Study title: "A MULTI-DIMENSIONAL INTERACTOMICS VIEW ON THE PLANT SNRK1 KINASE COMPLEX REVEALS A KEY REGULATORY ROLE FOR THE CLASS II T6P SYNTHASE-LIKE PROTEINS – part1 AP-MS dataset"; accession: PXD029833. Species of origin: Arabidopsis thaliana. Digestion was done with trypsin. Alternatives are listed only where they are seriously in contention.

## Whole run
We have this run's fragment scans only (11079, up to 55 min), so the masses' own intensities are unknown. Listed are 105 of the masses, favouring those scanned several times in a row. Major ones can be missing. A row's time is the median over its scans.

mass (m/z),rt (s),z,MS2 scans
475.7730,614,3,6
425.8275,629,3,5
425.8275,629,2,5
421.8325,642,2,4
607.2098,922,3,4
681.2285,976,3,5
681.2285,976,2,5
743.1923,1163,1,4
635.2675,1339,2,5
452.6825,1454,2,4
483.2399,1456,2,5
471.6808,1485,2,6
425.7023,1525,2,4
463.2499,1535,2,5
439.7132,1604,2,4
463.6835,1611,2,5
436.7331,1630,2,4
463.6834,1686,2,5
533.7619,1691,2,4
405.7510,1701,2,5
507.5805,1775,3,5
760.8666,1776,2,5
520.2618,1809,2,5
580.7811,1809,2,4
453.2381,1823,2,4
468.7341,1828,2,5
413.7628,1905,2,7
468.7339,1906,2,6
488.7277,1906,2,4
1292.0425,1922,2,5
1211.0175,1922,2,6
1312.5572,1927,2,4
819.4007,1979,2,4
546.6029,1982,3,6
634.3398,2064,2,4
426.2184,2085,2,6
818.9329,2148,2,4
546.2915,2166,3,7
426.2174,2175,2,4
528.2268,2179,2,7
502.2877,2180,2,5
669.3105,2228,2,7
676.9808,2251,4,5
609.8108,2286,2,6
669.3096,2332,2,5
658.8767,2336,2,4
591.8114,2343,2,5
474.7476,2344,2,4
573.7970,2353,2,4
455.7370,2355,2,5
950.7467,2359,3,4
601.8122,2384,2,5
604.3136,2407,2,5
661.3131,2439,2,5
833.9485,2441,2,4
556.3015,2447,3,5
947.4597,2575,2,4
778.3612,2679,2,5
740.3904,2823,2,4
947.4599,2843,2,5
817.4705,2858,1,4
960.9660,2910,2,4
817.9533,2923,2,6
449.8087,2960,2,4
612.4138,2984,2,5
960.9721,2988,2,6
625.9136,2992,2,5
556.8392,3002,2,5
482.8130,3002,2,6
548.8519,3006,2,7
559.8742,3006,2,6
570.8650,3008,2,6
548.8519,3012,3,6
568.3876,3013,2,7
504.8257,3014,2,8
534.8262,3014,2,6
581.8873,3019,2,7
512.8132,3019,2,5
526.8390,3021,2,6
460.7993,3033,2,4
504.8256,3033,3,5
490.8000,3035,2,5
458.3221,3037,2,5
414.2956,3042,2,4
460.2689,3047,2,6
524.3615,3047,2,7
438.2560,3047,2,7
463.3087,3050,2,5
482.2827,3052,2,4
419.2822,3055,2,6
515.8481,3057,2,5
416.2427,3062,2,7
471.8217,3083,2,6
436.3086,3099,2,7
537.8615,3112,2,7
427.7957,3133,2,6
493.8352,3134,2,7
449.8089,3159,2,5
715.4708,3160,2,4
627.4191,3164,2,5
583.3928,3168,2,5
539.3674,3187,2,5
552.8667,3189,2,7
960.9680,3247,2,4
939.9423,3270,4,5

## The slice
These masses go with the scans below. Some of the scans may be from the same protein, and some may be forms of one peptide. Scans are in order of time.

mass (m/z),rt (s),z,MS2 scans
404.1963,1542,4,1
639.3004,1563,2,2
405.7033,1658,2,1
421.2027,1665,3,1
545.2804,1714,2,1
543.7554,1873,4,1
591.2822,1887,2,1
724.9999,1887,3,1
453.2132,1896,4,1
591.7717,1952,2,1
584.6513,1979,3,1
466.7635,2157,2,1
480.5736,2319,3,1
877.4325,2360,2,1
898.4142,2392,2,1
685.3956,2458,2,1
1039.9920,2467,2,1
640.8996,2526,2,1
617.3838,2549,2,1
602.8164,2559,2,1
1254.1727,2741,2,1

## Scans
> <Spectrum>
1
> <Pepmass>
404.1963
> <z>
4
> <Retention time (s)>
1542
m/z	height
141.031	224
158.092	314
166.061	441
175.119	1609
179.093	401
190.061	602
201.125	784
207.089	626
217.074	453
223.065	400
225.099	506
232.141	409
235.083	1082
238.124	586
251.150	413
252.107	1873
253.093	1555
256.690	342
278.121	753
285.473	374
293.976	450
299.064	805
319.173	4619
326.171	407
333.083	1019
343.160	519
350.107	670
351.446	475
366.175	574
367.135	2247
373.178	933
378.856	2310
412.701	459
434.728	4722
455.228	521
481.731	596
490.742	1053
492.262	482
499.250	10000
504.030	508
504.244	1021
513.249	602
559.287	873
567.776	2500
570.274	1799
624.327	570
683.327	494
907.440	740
Proposed peptides:
#1 NHDLHEQR(+14.02)GGHSGR | 85%
#2 other | 15%
From: UTP:RNA uridylyltransferase 1 (URT1, O64642)
Fragment annotation:
y1-NH3: 158.09
y1: 175.12
int HS-H2O: 207.09
int HS: 225.10
y2: 232.14
b2-NH3: 235.08
int LH: 251.15
b2: 252.11
int HD: 253.09
y3: 319.17
b3-NH3: 350.11
int HDL: 366.18
b3: 367.14
y10+++: 378.86
y8++: 434.73
y9-NH3++: 490.74
y9++: 499.25
y5: 513.25
y10++: 567.78
y6: 570.27
y11++: 624.33

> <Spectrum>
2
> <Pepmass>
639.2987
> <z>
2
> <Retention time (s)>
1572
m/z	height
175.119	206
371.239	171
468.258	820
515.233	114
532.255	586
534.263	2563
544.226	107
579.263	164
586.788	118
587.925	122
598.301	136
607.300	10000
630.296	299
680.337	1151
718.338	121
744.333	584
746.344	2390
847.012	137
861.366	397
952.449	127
Proposed peptides:
#1 IM(+15.99)RDPDTGNSR | 90%
From: Splicing factor 3B subunit 4 (AT9943_LOCUS7050, A0A7G2E980)
Fragment annotation:
y1: 175.12
b4-CH4SO: 468.26
b4-NH3: 515.23
b4: 532.26
y5: 534.26
parent-CH4SO++: 607.30
parent-H2O++: 630.30
b6-CH4SO: 680.34
b6: 744.33
y7: 746.34
y8: 861.37
b9-CH4SO: 952.45

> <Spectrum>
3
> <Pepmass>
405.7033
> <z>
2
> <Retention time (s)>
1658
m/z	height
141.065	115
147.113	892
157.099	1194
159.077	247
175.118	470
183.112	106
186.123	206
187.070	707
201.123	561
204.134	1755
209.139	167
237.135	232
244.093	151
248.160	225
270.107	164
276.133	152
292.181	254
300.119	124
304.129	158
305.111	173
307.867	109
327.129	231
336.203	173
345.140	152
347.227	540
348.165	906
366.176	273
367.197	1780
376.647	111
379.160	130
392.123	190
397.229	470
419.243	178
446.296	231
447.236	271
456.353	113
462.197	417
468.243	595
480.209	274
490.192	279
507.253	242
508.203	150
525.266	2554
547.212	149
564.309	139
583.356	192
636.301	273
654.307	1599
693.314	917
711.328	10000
Proposed peptides:
#1 VGEGTYGK | 99%
From: Cyclin-dependent kinase B1-1 (CDKB1-1, P25859) (or a close relative)
Fragment annotation:
int GT-H2O: 141.07
y1: 147.11
b2: 157.10
int GT: 159.08
y2-H2O: 186.12
int GE: 187.07
y2: 204.13
int GEG: 244.09
int GEGT: 345.14
y3: 367.20
int GTYG: 379.16
y4: 468.24
y5-H2O: 507.25
y5: 525.27
y6-H2O: 636.30
y6: 654.31
y7-H2O: 693.31
y7: 711.33

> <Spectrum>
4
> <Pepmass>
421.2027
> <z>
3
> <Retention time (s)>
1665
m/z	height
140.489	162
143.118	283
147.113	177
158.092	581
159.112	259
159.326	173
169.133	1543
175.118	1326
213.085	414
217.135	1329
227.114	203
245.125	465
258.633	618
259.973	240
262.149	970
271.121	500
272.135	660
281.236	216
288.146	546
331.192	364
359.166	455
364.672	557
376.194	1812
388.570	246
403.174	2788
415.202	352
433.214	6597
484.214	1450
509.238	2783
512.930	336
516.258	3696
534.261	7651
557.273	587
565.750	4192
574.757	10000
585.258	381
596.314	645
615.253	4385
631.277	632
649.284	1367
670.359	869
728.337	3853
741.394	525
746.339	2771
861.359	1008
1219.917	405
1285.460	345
Relative to scan 2, this peptide measures about 16.00 Da lighter. Recurring here: that scan's y1, y5, y7 and y8. Moved by the same mass: that scan's b4 to 516.26, b6 to 728.34.
Proposed peptides:
#1 IMRDPDTGNSR | 99%
From: Splicing factor 3B subunit 4 (AT9943_LOCUS7050, A0A7G2E980)
Fragment annotation:
y1-NH3: 158.09
y1: 175.12
int DP: 213.09
a2: 217.14
y2-NH3: 245.13
b4++: 258.63
y2: 262.15
int RD: 272.14
int MR: 288.15
y3-NH3: 359.17
b6++: 364.67
y3: 376.19
int MRD: 403.17
y4-H2O: 415.20
y4: 433.21
int RDPD: 484.21
y9++: 509.24
b4: 516.26
y5: 534.26
y10-H2O++: 565.75
y10++: 574.76
y6-H2O: 631.28
y6: 649.28
b6: 728.34
y7: 746.34
y8: 861.36

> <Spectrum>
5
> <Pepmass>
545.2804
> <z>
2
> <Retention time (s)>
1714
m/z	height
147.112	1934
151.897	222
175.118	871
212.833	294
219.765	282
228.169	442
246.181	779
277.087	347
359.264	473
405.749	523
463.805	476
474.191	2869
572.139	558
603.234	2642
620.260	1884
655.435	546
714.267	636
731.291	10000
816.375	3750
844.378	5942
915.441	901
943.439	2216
Proposed peptides:
#1 RDSDEQIVK | 99%
From: Protein TORMOZ EMBRYO DEFECTIVE (TOZ, Q9LFE2)
Fragment annotation:
y1: 147.11
y2-H2O: 228.17
y2: 246.18
y3: 359.26
b4: 474.19
b5: 603.23
b6-NH3: 714.27
b6: 731.29
a7: 816.38
b7: 844.38
y8-H2O: 915.44
b8: 943.44

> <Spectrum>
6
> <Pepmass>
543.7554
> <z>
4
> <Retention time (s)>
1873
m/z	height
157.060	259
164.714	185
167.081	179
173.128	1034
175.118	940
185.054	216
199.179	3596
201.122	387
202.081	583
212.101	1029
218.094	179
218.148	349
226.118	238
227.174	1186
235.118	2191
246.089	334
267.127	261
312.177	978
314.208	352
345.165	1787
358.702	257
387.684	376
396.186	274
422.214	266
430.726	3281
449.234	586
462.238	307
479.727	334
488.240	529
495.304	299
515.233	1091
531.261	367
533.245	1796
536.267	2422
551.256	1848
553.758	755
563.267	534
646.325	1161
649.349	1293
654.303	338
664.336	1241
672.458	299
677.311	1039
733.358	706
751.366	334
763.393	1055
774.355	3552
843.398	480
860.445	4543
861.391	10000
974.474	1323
Proposed peptides:
#1 HPQSTLSNSNMDPNLSHHR | 99%
From: UTP:RNA uridylyltransferase 1 (URT1, O64642)
Fragment annotation:
int LS-CO: 173.13
y1: 175.12
int LS: 201.12
int SN: 202.08
int PN: 212.10
int NM-CO: 218.09
int PQ: 226.12
b2: 235.12
int NM: 246.09
b5-H2O++: 267.13
y2: 312.18
b3-H2O: 345.17
y7-NH3++: 422.21
y7++: 430.73
y3: 449.23
y8-NH3++: 479.73
y8++: 488.24
b5-H2O: 533.25
y4: 536.27
b5: 551.26
y9++: 553.76
b6-H2O: 646.33
y5: 649.35
y11++: 654.30
b6: 664.34
b7-H2O: 733.36
b7: 751.37
y6: 763.39
y7: 860.45
Probable second peptide in the scan: IISPNTEDAK, charge 2, m/z 544.28; its peaks: y2 218.15, b2 227.17, b3 314.21, y5 563.27, y6 677.31, y7 774.36, y8 861.39, y9 974.47

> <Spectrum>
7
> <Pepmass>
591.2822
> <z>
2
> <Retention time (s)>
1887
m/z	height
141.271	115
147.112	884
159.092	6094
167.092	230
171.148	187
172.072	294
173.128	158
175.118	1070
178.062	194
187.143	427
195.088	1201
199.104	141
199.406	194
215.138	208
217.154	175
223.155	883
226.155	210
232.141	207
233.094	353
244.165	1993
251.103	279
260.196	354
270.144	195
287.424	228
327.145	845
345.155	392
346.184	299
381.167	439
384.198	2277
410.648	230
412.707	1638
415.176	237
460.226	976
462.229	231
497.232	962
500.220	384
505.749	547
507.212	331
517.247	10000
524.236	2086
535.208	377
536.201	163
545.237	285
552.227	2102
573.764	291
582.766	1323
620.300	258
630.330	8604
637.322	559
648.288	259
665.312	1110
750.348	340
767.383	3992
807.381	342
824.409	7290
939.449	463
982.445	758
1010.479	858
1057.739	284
Proposed peptides:
#1 GNWGHIGNNGR | 99%
From: UTP:RNA uridylyltransferase 1 (URT1, O64642)
Fragment annotation:
W immonium: 159.09
int GH-CO: 167.09
b2: 172.07
y1: 175.12
int GH: 195.09
y2: 232.14
y3: 346.18
int WGH: 381.17
y7++: 384.20
y8++: 412.71
b4: 415.18
y4: 460.23
y9-NH3++: 497.23
y5-NH3: 500.22
y9++: 505.75
y5: 517.25
a5: 524.24
b5-NH3: 535.21
b5: 552.23
parent-NH3++: 582.77
y6: 630.33
a6: 637.32
b6-NH3: 648.29
b6: 665.31
y7: 767.38
y8-NH3: 807.38
y8: 824.41
y9: 1010.48

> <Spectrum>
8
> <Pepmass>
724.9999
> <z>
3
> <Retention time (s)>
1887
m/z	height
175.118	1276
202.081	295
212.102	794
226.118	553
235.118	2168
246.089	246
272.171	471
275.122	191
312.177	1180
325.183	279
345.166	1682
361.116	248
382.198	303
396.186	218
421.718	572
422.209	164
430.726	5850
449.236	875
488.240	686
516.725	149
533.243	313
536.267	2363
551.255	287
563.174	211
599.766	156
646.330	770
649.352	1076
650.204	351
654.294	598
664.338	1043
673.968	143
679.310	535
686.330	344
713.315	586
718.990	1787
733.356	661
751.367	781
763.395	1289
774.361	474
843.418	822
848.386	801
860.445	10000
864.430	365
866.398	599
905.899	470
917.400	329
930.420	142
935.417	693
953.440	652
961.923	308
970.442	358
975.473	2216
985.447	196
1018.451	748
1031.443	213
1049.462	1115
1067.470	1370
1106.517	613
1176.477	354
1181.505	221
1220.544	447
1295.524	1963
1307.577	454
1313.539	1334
Relative to scan 6, the neutral mass is about 0.99 Da heavier. The peaks in common include scan 6's y3, y4, y5, y6, y7, y7++, y8++ and y11++.
Proposed peptides:
#1 HPQSTLSN(+0.98)SNMDPNLSHHR | 99%
From: UTP:RNA uridylyltransferase 1 (URT1, O64642)
Fragment annotation:
y1: 175.12
int SN: 202.08
int PN: 212.10
int PQ: 226.12
b2: 235.12
int NM: 246.09
int HH: 275.12
y2: 312.18
y5++: 325.18
b3-H2O: 345.17
int NMD: 361.12
y6++: 382.20
y7-H2O++: 421.72
y7-NH3++: 422.21
y7++: 430.73
y3: 449.24
y8++: 488.24
b5-H2O: 533.24
y4: 536.27
b5: 551.26
b11++: 599.77
b6-H2O: 646.33
y5: 649.35
y11++: 654.29
b6: 664.34
y18+++: 679.31
int PNLSHH: 686.33
parent-H2O+++: 718.99
b7-H2O: 733.36
b7: 751.37
y6: 763.40
y7-NH3: 843.42
b8-H2O: 848.39
y7: 860.45
b8: 866.40
y16++: 905.90
b9-H2O: 935.42
y8: 975.47
b10-H2O: 1049.46
b10: 1067.47
y9: 1106.52
y10: 1220.54
b12-H2O: 1295.52
y11: 1307.58
b12: 1313.54

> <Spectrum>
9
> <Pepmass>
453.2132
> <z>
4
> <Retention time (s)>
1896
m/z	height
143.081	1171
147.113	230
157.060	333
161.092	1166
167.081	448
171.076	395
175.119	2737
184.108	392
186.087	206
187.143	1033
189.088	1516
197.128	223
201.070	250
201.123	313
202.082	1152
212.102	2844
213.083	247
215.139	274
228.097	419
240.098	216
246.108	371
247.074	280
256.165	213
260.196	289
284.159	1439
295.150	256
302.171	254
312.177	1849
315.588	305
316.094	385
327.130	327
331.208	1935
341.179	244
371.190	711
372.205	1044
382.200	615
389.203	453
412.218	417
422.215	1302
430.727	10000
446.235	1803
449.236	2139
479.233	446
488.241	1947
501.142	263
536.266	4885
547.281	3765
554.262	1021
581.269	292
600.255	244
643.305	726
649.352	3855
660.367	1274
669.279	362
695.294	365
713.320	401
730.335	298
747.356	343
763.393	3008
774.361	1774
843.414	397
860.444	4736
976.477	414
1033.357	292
Relative to scan 6, the neutral mass is about 362.17 Da lighter. Shared peaks include that scan's y2, y3, y4, y5, y6, y7, y7++ and y8++. Moved by the same mass: that scan's b5 to 189.09 (b2 here), b6 to 302.17 (b3 here), b7 to 389.20 (b4 here).
Proposed peptides:
#1 STLSNSNMDPNLSHHR | 99%
From: UTP:RNA uridylyltransferase 1 (URT1, O64642)
Fragment annotation:
a2: 161.09
b2-H2O: 171.08
y1: 175.12
int PN-CO: 184.11
int TL-CO: 187.14
b2: 189.09
int TL-H2O: 197.13
int LS: 201.12
int SN: 202.08
int PN: 212.10
int TL: 215.14
int MD: 247.07
b3-H2O: 284.16
y2-NH3: 295.15
b3: 302.17
y2: 312.18
int DPN: 327.13
b4-H2O: 371.19
y6++: 382.20
b4: 389.20
int PNLS: 412.22
y7-NH3++: 422.22
y7++: 430.73
y3: 449.24
y8-H2O++: 479.23
y8++: 488.24
y4: 536.27
y5: 649.35
y6: 763.39
y7-NH3: 843.41
y7: 860.44

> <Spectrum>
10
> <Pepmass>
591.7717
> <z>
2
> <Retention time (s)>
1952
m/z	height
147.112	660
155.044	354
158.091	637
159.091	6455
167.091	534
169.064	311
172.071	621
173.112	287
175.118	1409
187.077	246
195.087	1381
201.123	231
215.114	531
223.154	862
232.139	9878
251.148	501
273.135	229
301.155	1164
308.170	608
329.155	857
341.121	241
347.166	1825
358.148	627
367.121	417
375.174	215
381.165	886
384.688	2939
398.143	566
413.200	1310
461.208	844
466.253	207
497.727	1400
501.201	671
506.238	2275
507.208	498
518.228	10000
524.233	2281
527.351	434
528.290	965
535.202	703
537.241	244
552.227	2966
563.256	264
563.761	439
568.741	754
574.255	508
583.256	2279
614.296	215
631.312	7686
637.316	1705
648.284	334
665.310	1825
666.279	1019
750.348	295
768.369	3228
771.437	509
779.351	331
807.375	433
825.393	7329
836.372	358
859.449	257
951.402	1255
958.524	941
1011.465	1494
Compared with scan 7, this peptide measures about 0.98 Da heavier. The peaks in common include that scan's b2, b5, b6, y1 and y2. Moved by the same mass: that scan's y3 to 347.17, y4 to 461.21, y5 to 518.23, y6 to 631.31, y7 to 768.37.
Proposed peptides:
#1 GNWGHIGNN(+0.98)GR | 99%
From: UTP:RNA uridylyltransferase 1 (URT1, O64642)
Fragment annotation:
b2-NH3: 155.04
y1-NH3: 158.09
W immonium: 159.09
int GH-CO: 167.09
b2: 172.07
y1: 175.12
int GH: 195.09
y2-NH3: 215.11
int HI-CO: 223.15
y2: 232.14
int HI: 251.15
int GHI: 308.17
y3-H2O: 329.16
b3-NH3: 341.12
y3: 347.17
b3: 358.15
int WGH: 381.17
y7++: 384.69
b4-NH3: 398.14
y8++: 413.20
y4: 461.21
y9-NH3++: 497.73
y5-NH3: 501.20
y9++: 506.24
y5: 518.23
a5: 524.23
b5-NH3: 535.20
b5: 552.23
y10++: 563.26
parent-NH3++: 583.26
y6: 631.31
a6: 637.32
b6-NH3: 648.28
b6: 665.31
y7: 768.37
y8: 825.39
b8: 836.37
b9: 951.40
y9: 1011.47

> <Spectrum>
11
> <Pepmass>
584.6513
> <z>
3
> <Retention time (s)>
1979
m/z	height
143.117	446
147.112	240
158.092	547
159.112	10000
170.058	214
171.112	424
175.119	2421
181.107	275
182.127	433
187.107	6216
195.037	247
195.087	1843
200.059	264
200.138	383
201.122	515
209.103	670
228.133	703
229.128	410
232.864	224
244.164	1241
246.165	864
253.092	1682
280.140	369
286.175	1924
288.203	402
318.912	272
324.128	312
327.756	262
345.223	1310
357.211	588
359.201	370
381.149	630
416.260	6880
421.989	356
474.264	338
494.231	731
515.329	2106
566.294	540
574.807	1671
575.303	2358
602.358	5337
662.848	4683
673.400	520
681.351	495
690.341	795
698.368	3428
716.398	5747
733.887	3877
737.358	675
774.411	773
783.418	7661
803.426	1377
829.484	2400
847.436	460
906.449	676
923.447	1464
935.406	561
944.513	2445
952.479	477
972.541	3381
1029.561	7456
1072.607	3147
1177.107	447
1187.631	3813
Proposed peptides:
#1 SVVAAHDKDINSVAVAR | 99%
From: Protein TORMOZ EMBRYO DEFECTIVE (TOZ, Q9LFE2)
Fragment annotation:
int VA-CO: 143.12
y1-NH3: 158.09
a2: 159.11
int VA: 171.11
y1: 175.12
int AH-CO: 181.11
b2: 187.11
int IN-CO: 200.14
int AH: 209.10
int IN: 228.13
y2-NH3: 229.13
int HD: 253.09
int AAH: 280.14
b3: 286.18
int AHD: 324.13
y3: 345.22
b4: 357.21
y4: 416.26
y5: 515.33
y6: 602.36
y12++: 662.85
y13++: 698.37
y7: 716.40
y14++: 733.89
y15-H2O++: 774.41
y15++: 783.42
y8: 829.48
b9: 923.45
y9: 944.51
y10: 1072.61
y11: 1187.63

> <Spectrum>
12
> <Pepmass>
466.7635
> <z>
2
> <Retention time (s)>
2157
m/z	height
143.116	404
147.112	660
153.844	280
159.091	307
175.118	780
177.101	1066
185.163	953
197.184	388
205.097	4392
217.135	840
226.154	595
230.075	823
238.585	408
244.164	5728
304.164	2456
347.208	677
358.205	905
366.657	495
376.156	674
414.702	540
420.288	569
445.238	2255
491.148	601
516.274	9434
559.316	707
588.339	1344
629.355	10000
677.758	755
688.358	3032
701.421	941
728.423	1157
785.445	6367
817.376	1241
Proposed peptides:
#1 FGVIASNPK | 99%
From: Splicing factor 3B subunit 4 (AT9943_LOCUS7050, A0A7G2E980)
Fragment annotation:
y1: 147.11
a2: 177.10
b2: 205.10
y2-H2O: 226.15
y2: 244.16
b3: 304.16
y3: 358.21
y4: 445.24
y5: 516.27
y6: 629.36
y7: 728.42
y8: 785.45

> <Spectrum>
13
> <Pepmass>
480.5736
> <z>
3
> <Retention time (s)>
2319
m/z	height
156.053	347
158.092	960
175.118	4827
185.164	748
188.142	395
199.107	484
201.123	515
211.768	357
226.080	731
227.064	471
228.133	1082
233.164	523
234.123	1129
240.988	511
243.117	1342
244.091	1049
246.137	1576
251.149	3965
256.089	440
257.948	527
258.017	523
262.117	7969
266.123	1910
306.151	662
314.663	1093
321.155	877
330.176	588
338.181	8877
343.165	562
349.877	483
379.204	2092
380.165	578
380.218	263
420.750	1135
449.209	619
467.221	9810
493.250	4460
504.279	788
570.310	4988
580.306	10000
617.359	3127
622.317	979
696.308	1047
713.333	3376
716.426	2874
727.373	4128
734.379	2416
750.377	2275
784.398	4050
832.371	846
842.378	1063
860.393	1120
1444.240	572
Proposed peptides:
#1 LHQNYGFIEYR | 99%
From: Splicing factor 3B subunit 4 (AT9943_LOCUS7050, A0A7G2E980)
Fragment annotation:
y1-NH3: 158.09
y1: 175.12
b2: 251.15
int HQ: 266.12
y2-NH3: 321.16
y2: 338.18
b3: 379.20
int HQN: 380.17
y3-H2O: 449.21
y3: 467.22
b4: 493.25
y4: 580.31
b6-NH3: 696.31
b6: 713.33
y5: 727.37
y6: 784.40
b7: 860.39

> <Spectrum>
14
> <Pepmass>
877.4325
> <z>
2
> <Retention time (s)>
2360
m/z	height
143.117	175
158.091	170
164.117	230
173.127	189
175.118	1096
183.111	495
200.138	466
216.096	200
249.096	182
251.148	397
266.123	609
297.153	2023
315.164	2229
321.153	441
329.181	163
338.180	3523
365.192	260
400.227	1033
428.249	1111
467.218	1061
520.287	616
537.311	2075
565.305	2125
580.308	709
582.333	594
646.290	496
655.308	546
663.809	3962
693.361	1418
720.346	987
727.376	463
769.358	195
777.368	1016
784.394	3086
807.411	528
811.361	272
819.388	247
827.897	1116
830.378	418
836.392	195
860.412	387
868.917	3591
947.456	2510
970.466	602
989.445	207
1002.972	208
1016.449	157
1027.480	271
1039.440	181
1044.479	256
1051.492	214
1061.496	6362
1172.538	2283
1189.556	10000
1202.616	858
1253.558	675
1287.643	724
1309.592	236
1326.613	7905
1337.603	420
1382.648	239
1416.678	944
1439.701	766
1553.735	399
Compared with scan 13, the neutral mass is about 314.15 Da heavier. Shared peaks include that scan's y1, y2, y3, y4, y5 and y6. Moved by the same mass: that scan's b2 to 565.31 (b5 here), b3 to 693.36 (b6 here), b4 to 807.41 (b7 here), b6 to 1027.48 (b9 here).
Proposed peptides:
#1 VTNLHQNYGFIEYR | 99%
From: Splicing factor 3B subunit 4 (AT9943_LOCUS7050, A0A7G2E980)
Fragment annotation:
y1-NH3: 158.09
a2: 173.13
y1: 175.12
b2-H2O: 183.11
int TN: 216.10
int LH: 251.15
int HQ: 266.12
b3-H2O: 297.15
b3: 315.16
y2-NH3: 321.15
int TNL: 329.18
y2: 338.18
int NLH: 365.19
b4: 428.25
y3: 467.22
a5: 537.31
b5: 565.31
y4: 580.31
y10++: 663.81
b6: 693.36
y11++: 720.35
y5: 727.38
y12++: 777.37
y6: 784.39
b7: 807.41
y13-NH3++: 819.39
y13++: 827.90
parent-NH3++: 868.92
y7: 947.46
b8: 970.47
b9: 1027.48
y8-NH3: 1044.48
y8: 1061.50
y9-NH3: 1172.54
y9: 1189.56
b11: 1287.64
y10-NH3: 1309.59
y10: 1326.61
b12: 1416.68
y11: 1439.70
y12: 1553.74

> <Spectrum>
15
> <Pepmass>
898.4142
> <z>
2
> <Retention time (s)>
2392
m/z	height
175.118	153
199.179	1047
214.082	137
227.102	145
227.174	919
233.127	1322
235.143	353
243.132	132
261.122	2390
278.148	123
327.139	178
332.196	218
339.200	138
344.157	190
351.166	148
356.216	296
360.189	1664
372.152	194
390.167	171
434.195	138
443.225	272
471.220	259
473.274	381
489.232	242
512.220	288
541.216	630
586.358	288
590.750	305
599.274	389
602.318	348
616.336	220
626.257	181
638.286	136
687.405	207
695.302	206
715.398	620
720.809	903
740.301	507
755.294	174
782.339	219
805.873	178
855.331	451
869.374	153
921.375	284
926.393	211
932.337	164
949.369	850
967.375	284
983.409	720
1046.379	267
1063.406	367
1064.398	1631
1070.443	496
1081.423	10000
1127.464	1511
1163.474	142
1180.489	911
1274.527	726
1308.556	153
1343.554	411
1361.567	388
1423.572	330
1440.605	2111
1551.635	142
Proposed peptides:
#1 LLEPYVPEDNNGQGHN | 99%
From: a variant or close relative of UTP:RNA uridylyltransferase 1 (URT1, O64642)
Fragment annotation:
a2: 199.18
int EP: 227.10
b2: 227.17
int PY-CO: 233.13
int LE: 243.13
int PY: 261.12
y3: 327.14
b3: 356.22
int PYV: 360.19
int EPY-H2O: 372.15
int EPY: 390.17
int EPYV: 489.23
y5: 512.22
y10++: 541.22
y11++: 590.75
b5: 616.34
y6: 626.26
a6: 687.41
b6: 715.40
y13++: 720.81
y7: 740.30
y8: 855.33
y10-H2O: 1063.41
y10-NH3: 1064.40
y10: 1081.42
y11-NH3: 1163.47
y11: 1180.49
y12: 1343.55
y13-NH3: 1423.57
y13: 1440.61
y14-H2O: 1551.64
Probable second peptide in the scan: SSGFGSFGSGGSSGGFGSDR, charge 2, m/z 898.88; its peaks: y1 175.12, y4 434.20, y6 638.29, y7 695.30, y8 782.34, y9 869.37, y10 926.39, y11 983.41, y12 1070.44, y13 1127.46, y14 1274.53, y15 1361.57

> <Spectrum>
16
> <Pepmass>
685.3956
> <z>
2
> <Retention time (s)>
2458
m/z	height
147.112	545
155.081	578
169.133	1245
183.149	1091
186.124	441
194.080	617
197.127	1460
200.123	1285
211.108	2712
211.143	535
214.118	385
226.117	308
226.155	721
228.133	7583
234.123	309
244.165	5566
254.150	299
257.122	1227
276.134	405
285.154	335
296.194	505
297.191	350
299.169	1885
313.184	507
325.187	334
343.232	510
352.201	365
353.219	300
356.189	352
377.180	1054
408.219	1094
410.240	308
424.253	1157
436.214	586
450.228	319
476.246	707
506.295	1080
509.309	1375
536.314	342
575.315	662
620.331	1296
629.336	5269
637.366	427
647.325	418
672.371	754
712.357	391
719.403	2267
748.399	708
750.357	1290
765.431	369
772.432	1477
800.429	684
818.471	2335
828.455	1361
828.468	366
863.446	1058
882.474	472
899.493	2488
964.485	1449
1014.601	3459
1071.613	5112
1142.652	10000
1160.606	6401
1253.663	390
Proposed peptides:
#1 VQAGPVVNVYVPK | 99%
From: Splicing factor 3B subunit 4 (AT9943_LOCUS7050, A0A7G2E980)
Fragment annotation:
y1: 147.11
int GP: 155.08
int PV-CO: 169.13
int VN-CO: 186.12
int PV: 197.13
b2-NH3: 211.11
int VN: 214.12
int AGP: 226.12
y2-H2O: 226.16
b2: 228.13
y2: 244.17
int GPV: 254.15
int QAG: 257.12
int PVV: 296.19
b3: 299.17
int VVN: 313.18
int AGPV: 325.19
y3: 343.23
int GPVV: 353.22
b4: 356.19
int NVY: 377.18
int PVVN: 410.24
b5-NH3: 436.21
int VNVY: 476.25
y4: 506.30
int PVVNV: 509.31
y10++: 536.31
int PVVNVY: 672.37
y6: 719.40
b8-NH3: 748.40
b8: 765.43
y7: 818.47
y9: 1014.60
y10: 1071.61
y11: 1142.65

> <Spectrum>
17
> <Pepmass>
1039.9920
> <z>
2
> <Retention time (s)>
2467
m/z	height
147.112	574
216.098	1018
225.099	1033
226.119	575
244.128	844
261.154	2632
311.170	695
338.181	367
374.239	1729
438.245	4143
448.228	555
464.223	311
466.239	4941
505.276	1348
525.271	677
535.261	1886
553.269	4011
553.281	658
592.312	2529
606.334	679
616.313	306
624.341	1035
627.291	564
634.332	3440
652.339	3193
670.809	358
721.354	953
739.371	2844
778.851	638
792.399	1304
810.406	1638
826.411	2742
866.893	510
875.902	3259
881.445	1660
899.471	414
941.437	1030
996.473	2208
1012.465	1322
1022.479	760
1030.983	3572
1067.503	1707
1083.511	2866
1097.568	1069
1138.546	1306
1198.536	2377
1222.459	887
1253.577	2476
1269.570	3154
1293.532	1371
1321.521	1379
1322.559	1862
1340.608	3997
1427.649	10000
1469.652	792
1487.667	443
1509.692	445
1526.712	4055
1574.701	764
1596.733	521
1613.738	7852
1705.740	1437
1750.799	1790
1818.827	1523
Proposed peptides:
#1 GASLHSVSAADAADSFSMLNK | 99%
From: UTP:RNA uridylyltransferase 1 (URT1, O64642)
Fragment annotation:
y1: 147.11
b3: 216.10
int HS: 225.10
y2-NH3: 244.13
y2: 261.15
b4-H2O: 311.17
int SLH: 338.18
y3: 374.24
a5: 438.25
b5-H2O: 448.23
b5: 466.24
y4: 505.28
b6-H2O: 535.26
b6: 553.27
y5: 592.31
a7: 624.34
b14++: 627.29
b7-H2O: 634.33
b7: 652.34
b15++: 670.81
b8-H2O: 721.35
b8: 739.37
b17-H2O++: 778.85
b9-H2O: 792.40
b9: 810.41
y7: 826.41
y17-H2O++: 866.89
y17++: 875.90
b10: 881.45
y8: 941.44
b11: 996.47
y9: 1012.47
parent-H2O++: 1030.98
b12: 1067.50
y10: 1083.51
b13: 1138.55
y11: 1198.54
b14: 1253.58
y12: 1269.57
b15: 1340.61
y14: 1427.65
b16-H2O: 1469.65
b16: 1487.67
y15-NH3: 1509.69
y15: 1526.71
b17: 1574.70
y16-NH3: 1596.73
y16: 1613.74
b18: 1705.74
y17: 1750.80
b19: 1818.83

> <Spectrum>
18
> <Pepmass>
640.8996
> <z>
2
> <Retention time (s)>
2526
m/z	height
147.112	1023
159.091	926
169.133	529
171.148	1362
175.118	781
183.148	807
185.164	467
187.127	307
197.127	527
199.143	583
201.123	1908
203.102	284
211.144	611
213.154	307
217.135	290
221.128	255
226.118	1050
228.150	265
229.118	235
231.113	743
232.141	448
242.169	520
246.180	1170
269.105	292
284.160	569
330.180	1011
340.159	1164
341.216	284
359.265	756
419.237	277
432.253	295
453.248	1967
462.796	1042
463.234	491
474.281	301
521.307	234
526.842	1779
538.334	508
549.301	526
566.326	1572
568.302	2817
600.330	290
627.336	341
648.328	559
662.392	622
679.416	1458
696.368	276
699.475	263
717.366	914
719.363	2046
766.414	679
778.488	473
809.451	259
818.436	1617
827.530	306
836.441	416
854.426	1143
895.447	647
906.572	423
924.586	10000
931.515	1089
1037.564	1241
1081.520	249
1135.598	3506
Proposed peptides:
#1 DLKPQNLLLVK | 99%
From: Cyclin-dependent kinase B1-1 (CDKB1-1, P25859)
Fragment annotation:
y1: 147.11
a2: 201.12
b2: 229.12
y2: 246.18
int PQN: 340.16
int NLL: 341.22
y3: 359.27
int PQNL: 453.25
y8++: 462.80
y9++: 526.84
int PQNLL: 566.33
int PQNLLL: 679.42
b6: 696.37
y6: 699.48
b7: 809.45
y7: 827.53
y8: 924.59

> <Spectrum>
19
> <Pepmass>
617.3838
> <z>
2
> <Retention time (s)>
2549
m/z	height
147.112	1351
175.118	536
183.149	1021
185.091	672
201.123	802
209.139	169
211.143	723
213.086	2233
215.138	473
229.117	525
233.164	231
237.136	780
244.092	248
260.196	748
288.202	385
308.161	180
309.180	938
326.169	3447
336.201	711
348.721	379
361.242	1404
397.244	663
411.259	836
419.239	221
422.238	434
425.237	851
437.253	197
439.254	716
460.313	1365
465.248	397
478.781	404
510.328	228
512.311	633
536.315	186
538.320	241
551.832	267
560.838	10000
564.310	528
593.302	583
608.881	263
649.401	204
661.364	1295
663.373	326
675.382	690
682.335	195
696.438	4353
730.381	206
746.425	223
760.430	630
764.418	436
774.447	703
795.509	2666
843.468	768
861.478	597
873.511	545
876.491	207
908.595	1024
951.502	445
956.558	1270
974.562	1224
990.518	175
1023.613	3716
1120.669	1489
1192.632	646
Proposed peptides:
#1 LPDLVHVVTLK | 99%
From: Protein TORMOZ EMBRYO DEFECTIVE (TOZ, Q9LFE2)
Fragment annotation:
y1: 147.11
a2: 183.15
int PD-CO: 185.09
int VT: 201.12
b2: 211.14
int PD: 213.09
int TL: 215.14
int DL: 229.12
y2: 260.20
b3-H2O: 308.16
b3: 326.17
int VHV: 336.20
y6++: 348.72
y3: 361.24
a4: 411.26
int PDLV: 425.24
b4: 439.25
y4: 460.31
b9-H2O++: 478.78
a5: 510.33
y9++: 512.31
b5: 538.32
y10-H2O++: 551.83
y10++: 560.84
int PDLVHV: 661.36
b6: 675.38
y6: 696.44
b7: 774.45
y7: 795.51
b8: 873.51
y8: 908.60
b9-H2O: 956.56
b9: 974.56
y9: 1023.61
y10: 1120.67

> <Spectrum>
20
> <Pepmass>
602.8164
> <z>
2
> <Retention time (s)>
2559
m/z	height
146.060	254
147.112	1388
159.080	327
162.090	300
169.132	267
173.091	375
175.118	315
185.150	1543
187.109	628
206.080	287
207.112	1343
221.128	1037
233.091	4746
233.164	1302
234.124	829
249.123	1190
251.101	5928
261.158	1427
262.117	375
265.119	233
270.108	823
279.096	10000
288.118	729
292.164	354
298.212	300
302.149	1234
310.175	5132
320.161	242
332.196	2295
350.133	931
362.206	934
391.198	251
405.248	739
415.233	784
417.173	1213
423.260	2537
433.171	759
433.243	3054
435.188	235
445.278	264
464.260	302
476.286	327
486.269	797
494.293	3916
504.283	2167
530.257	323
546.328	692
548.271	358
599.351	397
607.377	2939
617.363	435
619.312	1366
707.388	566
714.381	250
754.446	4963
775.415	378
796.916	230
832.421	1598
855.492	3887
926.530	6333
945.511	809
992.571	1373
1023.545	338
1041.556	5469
Proposed peptides:
#1 YDATFIAIYK | 99%
From: UTP:RNA uridylyltransferase 1 (URT1, O64642)
Fragment annotation:
y1: 147.11
int AT: 173.09
int TF-CO: 221.13
int FI-CO: 233.16
int TF: 249.12
a2: 251.10
int FI: 261.16
int DAT-H2O: 270.11
b2: 279.10
int DAT: 288.12
y2-H2O: 292.16
int IAI: 298.21
int ATF-H2O: 302.15
y2: 310.18
int ATF: 320.16
int FIA: 332.20
b3: 350.13
int TFI: 362.21
y3-H2O: 405.25
y3: 423.26
b4-H2O: 433.17
int ATFI: 433.24
int DATF: 435.19
int FIAI: 445.28
y4-H2O: 476.29
y4: 494.29
y5: 607.38
y6: 754.45
y7: 855.49
y8: 926.53
y9-H2O: 1023.55
y9: 1041.56

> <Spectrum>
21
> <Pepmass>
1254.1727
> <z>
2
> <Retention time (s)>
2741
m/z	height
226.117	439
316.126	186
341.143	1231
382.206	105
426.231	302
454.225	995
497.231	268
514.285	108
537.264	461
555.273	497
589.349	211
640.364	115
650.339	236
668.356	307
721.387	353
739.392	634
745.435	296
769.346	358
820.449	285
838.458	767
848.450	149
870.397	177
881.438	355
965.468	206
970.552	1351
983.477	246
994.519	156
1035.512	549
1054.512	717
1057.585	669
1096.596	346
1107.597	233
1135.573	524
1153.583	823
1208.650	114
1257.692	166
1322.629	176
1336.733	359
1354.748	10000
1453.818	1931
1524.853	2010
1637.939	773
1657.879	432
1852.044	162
Proposed peptides:
#1 WEPQDLTLAVPSLSPQGVDLLTK | 99%
From: Cyclin-dependent kinase B1-1 (CDKB1-1, P25859)
Fragment annotation:
int PQ: 226.12
b2: 316.13
int PQD: 341.14
int PQGV: 382.21
int LSPQ: 426.23
int PQDL: 454.23
int PQGVD: 497.23
int PQDLT: 555.27
y5: 589.35
int PQDLTL: 668.36
y7: 745.44
b6: 769.35
b7: 870.40
b8-H2O: 965.47
y9: 970.55
b8: 983.48
b9: 1054.51
y10: 1057.59
y21++: 1096.60
b10-H2O: 1135.57
b10: 1153.58
y12: 1257.69
y13-H2O: 1336.73
y13: 1354.75
y14: 1453.82
y15: 1524.85
y16: 1637.94

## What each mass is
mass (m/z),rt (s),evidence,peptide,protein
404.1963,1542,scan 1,NHDLHEQR(+14.02)GGHSGR,URT1
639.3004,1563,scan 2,IM(+15.99)RDPDTGNSR,Splicing factor 3B subunit 4 (A0A7G2E980)
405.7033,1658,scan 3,VGEGTYGK,CDKB1-1 (or a close relative)
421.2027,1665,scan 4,IMRDPDTGNSR,Splicing factor 3B subunit 4 (A0A7G2E980)
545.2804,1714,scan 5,RDSDEQIVK,TOZ
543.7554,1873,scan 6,HPQSTLSNSNMDPNLSHHR,URT1
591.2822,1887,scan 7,GNWGHIGNNGR,URT1
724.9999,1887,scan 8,HPQSTLSN(+0.98)SNMDPNLSHHR,URT1
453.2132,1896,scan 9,STLSNSNMDPNLSHHR,URT1
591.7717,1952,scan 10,GNWGHIGNN(+0.98)GR,URT1
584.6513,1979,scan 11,SVVAAHDKDINSVAVAR,TOZ
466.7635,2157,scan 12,FGVIASNPK,Splicing factor 3B subunit 4 (A0A7G2E980)
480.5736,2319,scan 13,LHQNYGFIEYR,Splicing factor 3B subunit 4 (A0A7G2E980)
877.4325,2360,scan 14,VTNLHQNYGFIEYR,Splicing factor 3B subunit 4 (A0A7G2E980)
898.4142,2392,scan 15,LLEPYVPEDNNGQGHN,a variant or close relative of URT1
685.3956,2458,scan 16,VQAGPVVNVYVPK,Splicing factor 3B subunit 4 (A0A7G2E980)
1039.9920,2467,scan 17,GASLHSVSAADAADSFSMLNK,URT1
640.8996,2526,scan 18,DLKPQNLLLVK,CDKB1-1
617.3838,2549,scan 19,LPDLVHVVTLK,TOZ
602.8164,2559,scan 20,YDATFIAIYK,URT1
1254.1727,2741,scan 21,WEPQDLTLAVPSLSPQGVDLLTK,CDKB1-1

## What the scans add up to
- Scans 1, 6, 7, 8, 9, 10, 15, 17 and 20: 7 peptides of UTP:RNA uridylyltransferase 1 (URT1, O64642) or of its close relatives.
- Scans 2, 4, 12, 13, 14 and 16: 5 peptides of Splicing factor 3B subunit 4 (AT9943_LOCUS7050, A0A7G2E980). These scans cover residues 430-442, 445-458 and 519-538 of its 761 residues.
- Scans 3, 18 and 21: 3 peptides of Cyclin-dependent kinase B1-1 (CDKB1-1, P25859). These scans cover residues 10-17, 142-152 and 258-280 of its 309 residues. 1 of the peptides could also come from a close relative.
- Scans 5, 11 and 19: 3 peptides of Protein TORMOZ EMBRYO DEFECTIVE (TOZ, Q9LFE2). These scans cover residues 493-509, 528-538 and 713-721 of its 876 residues.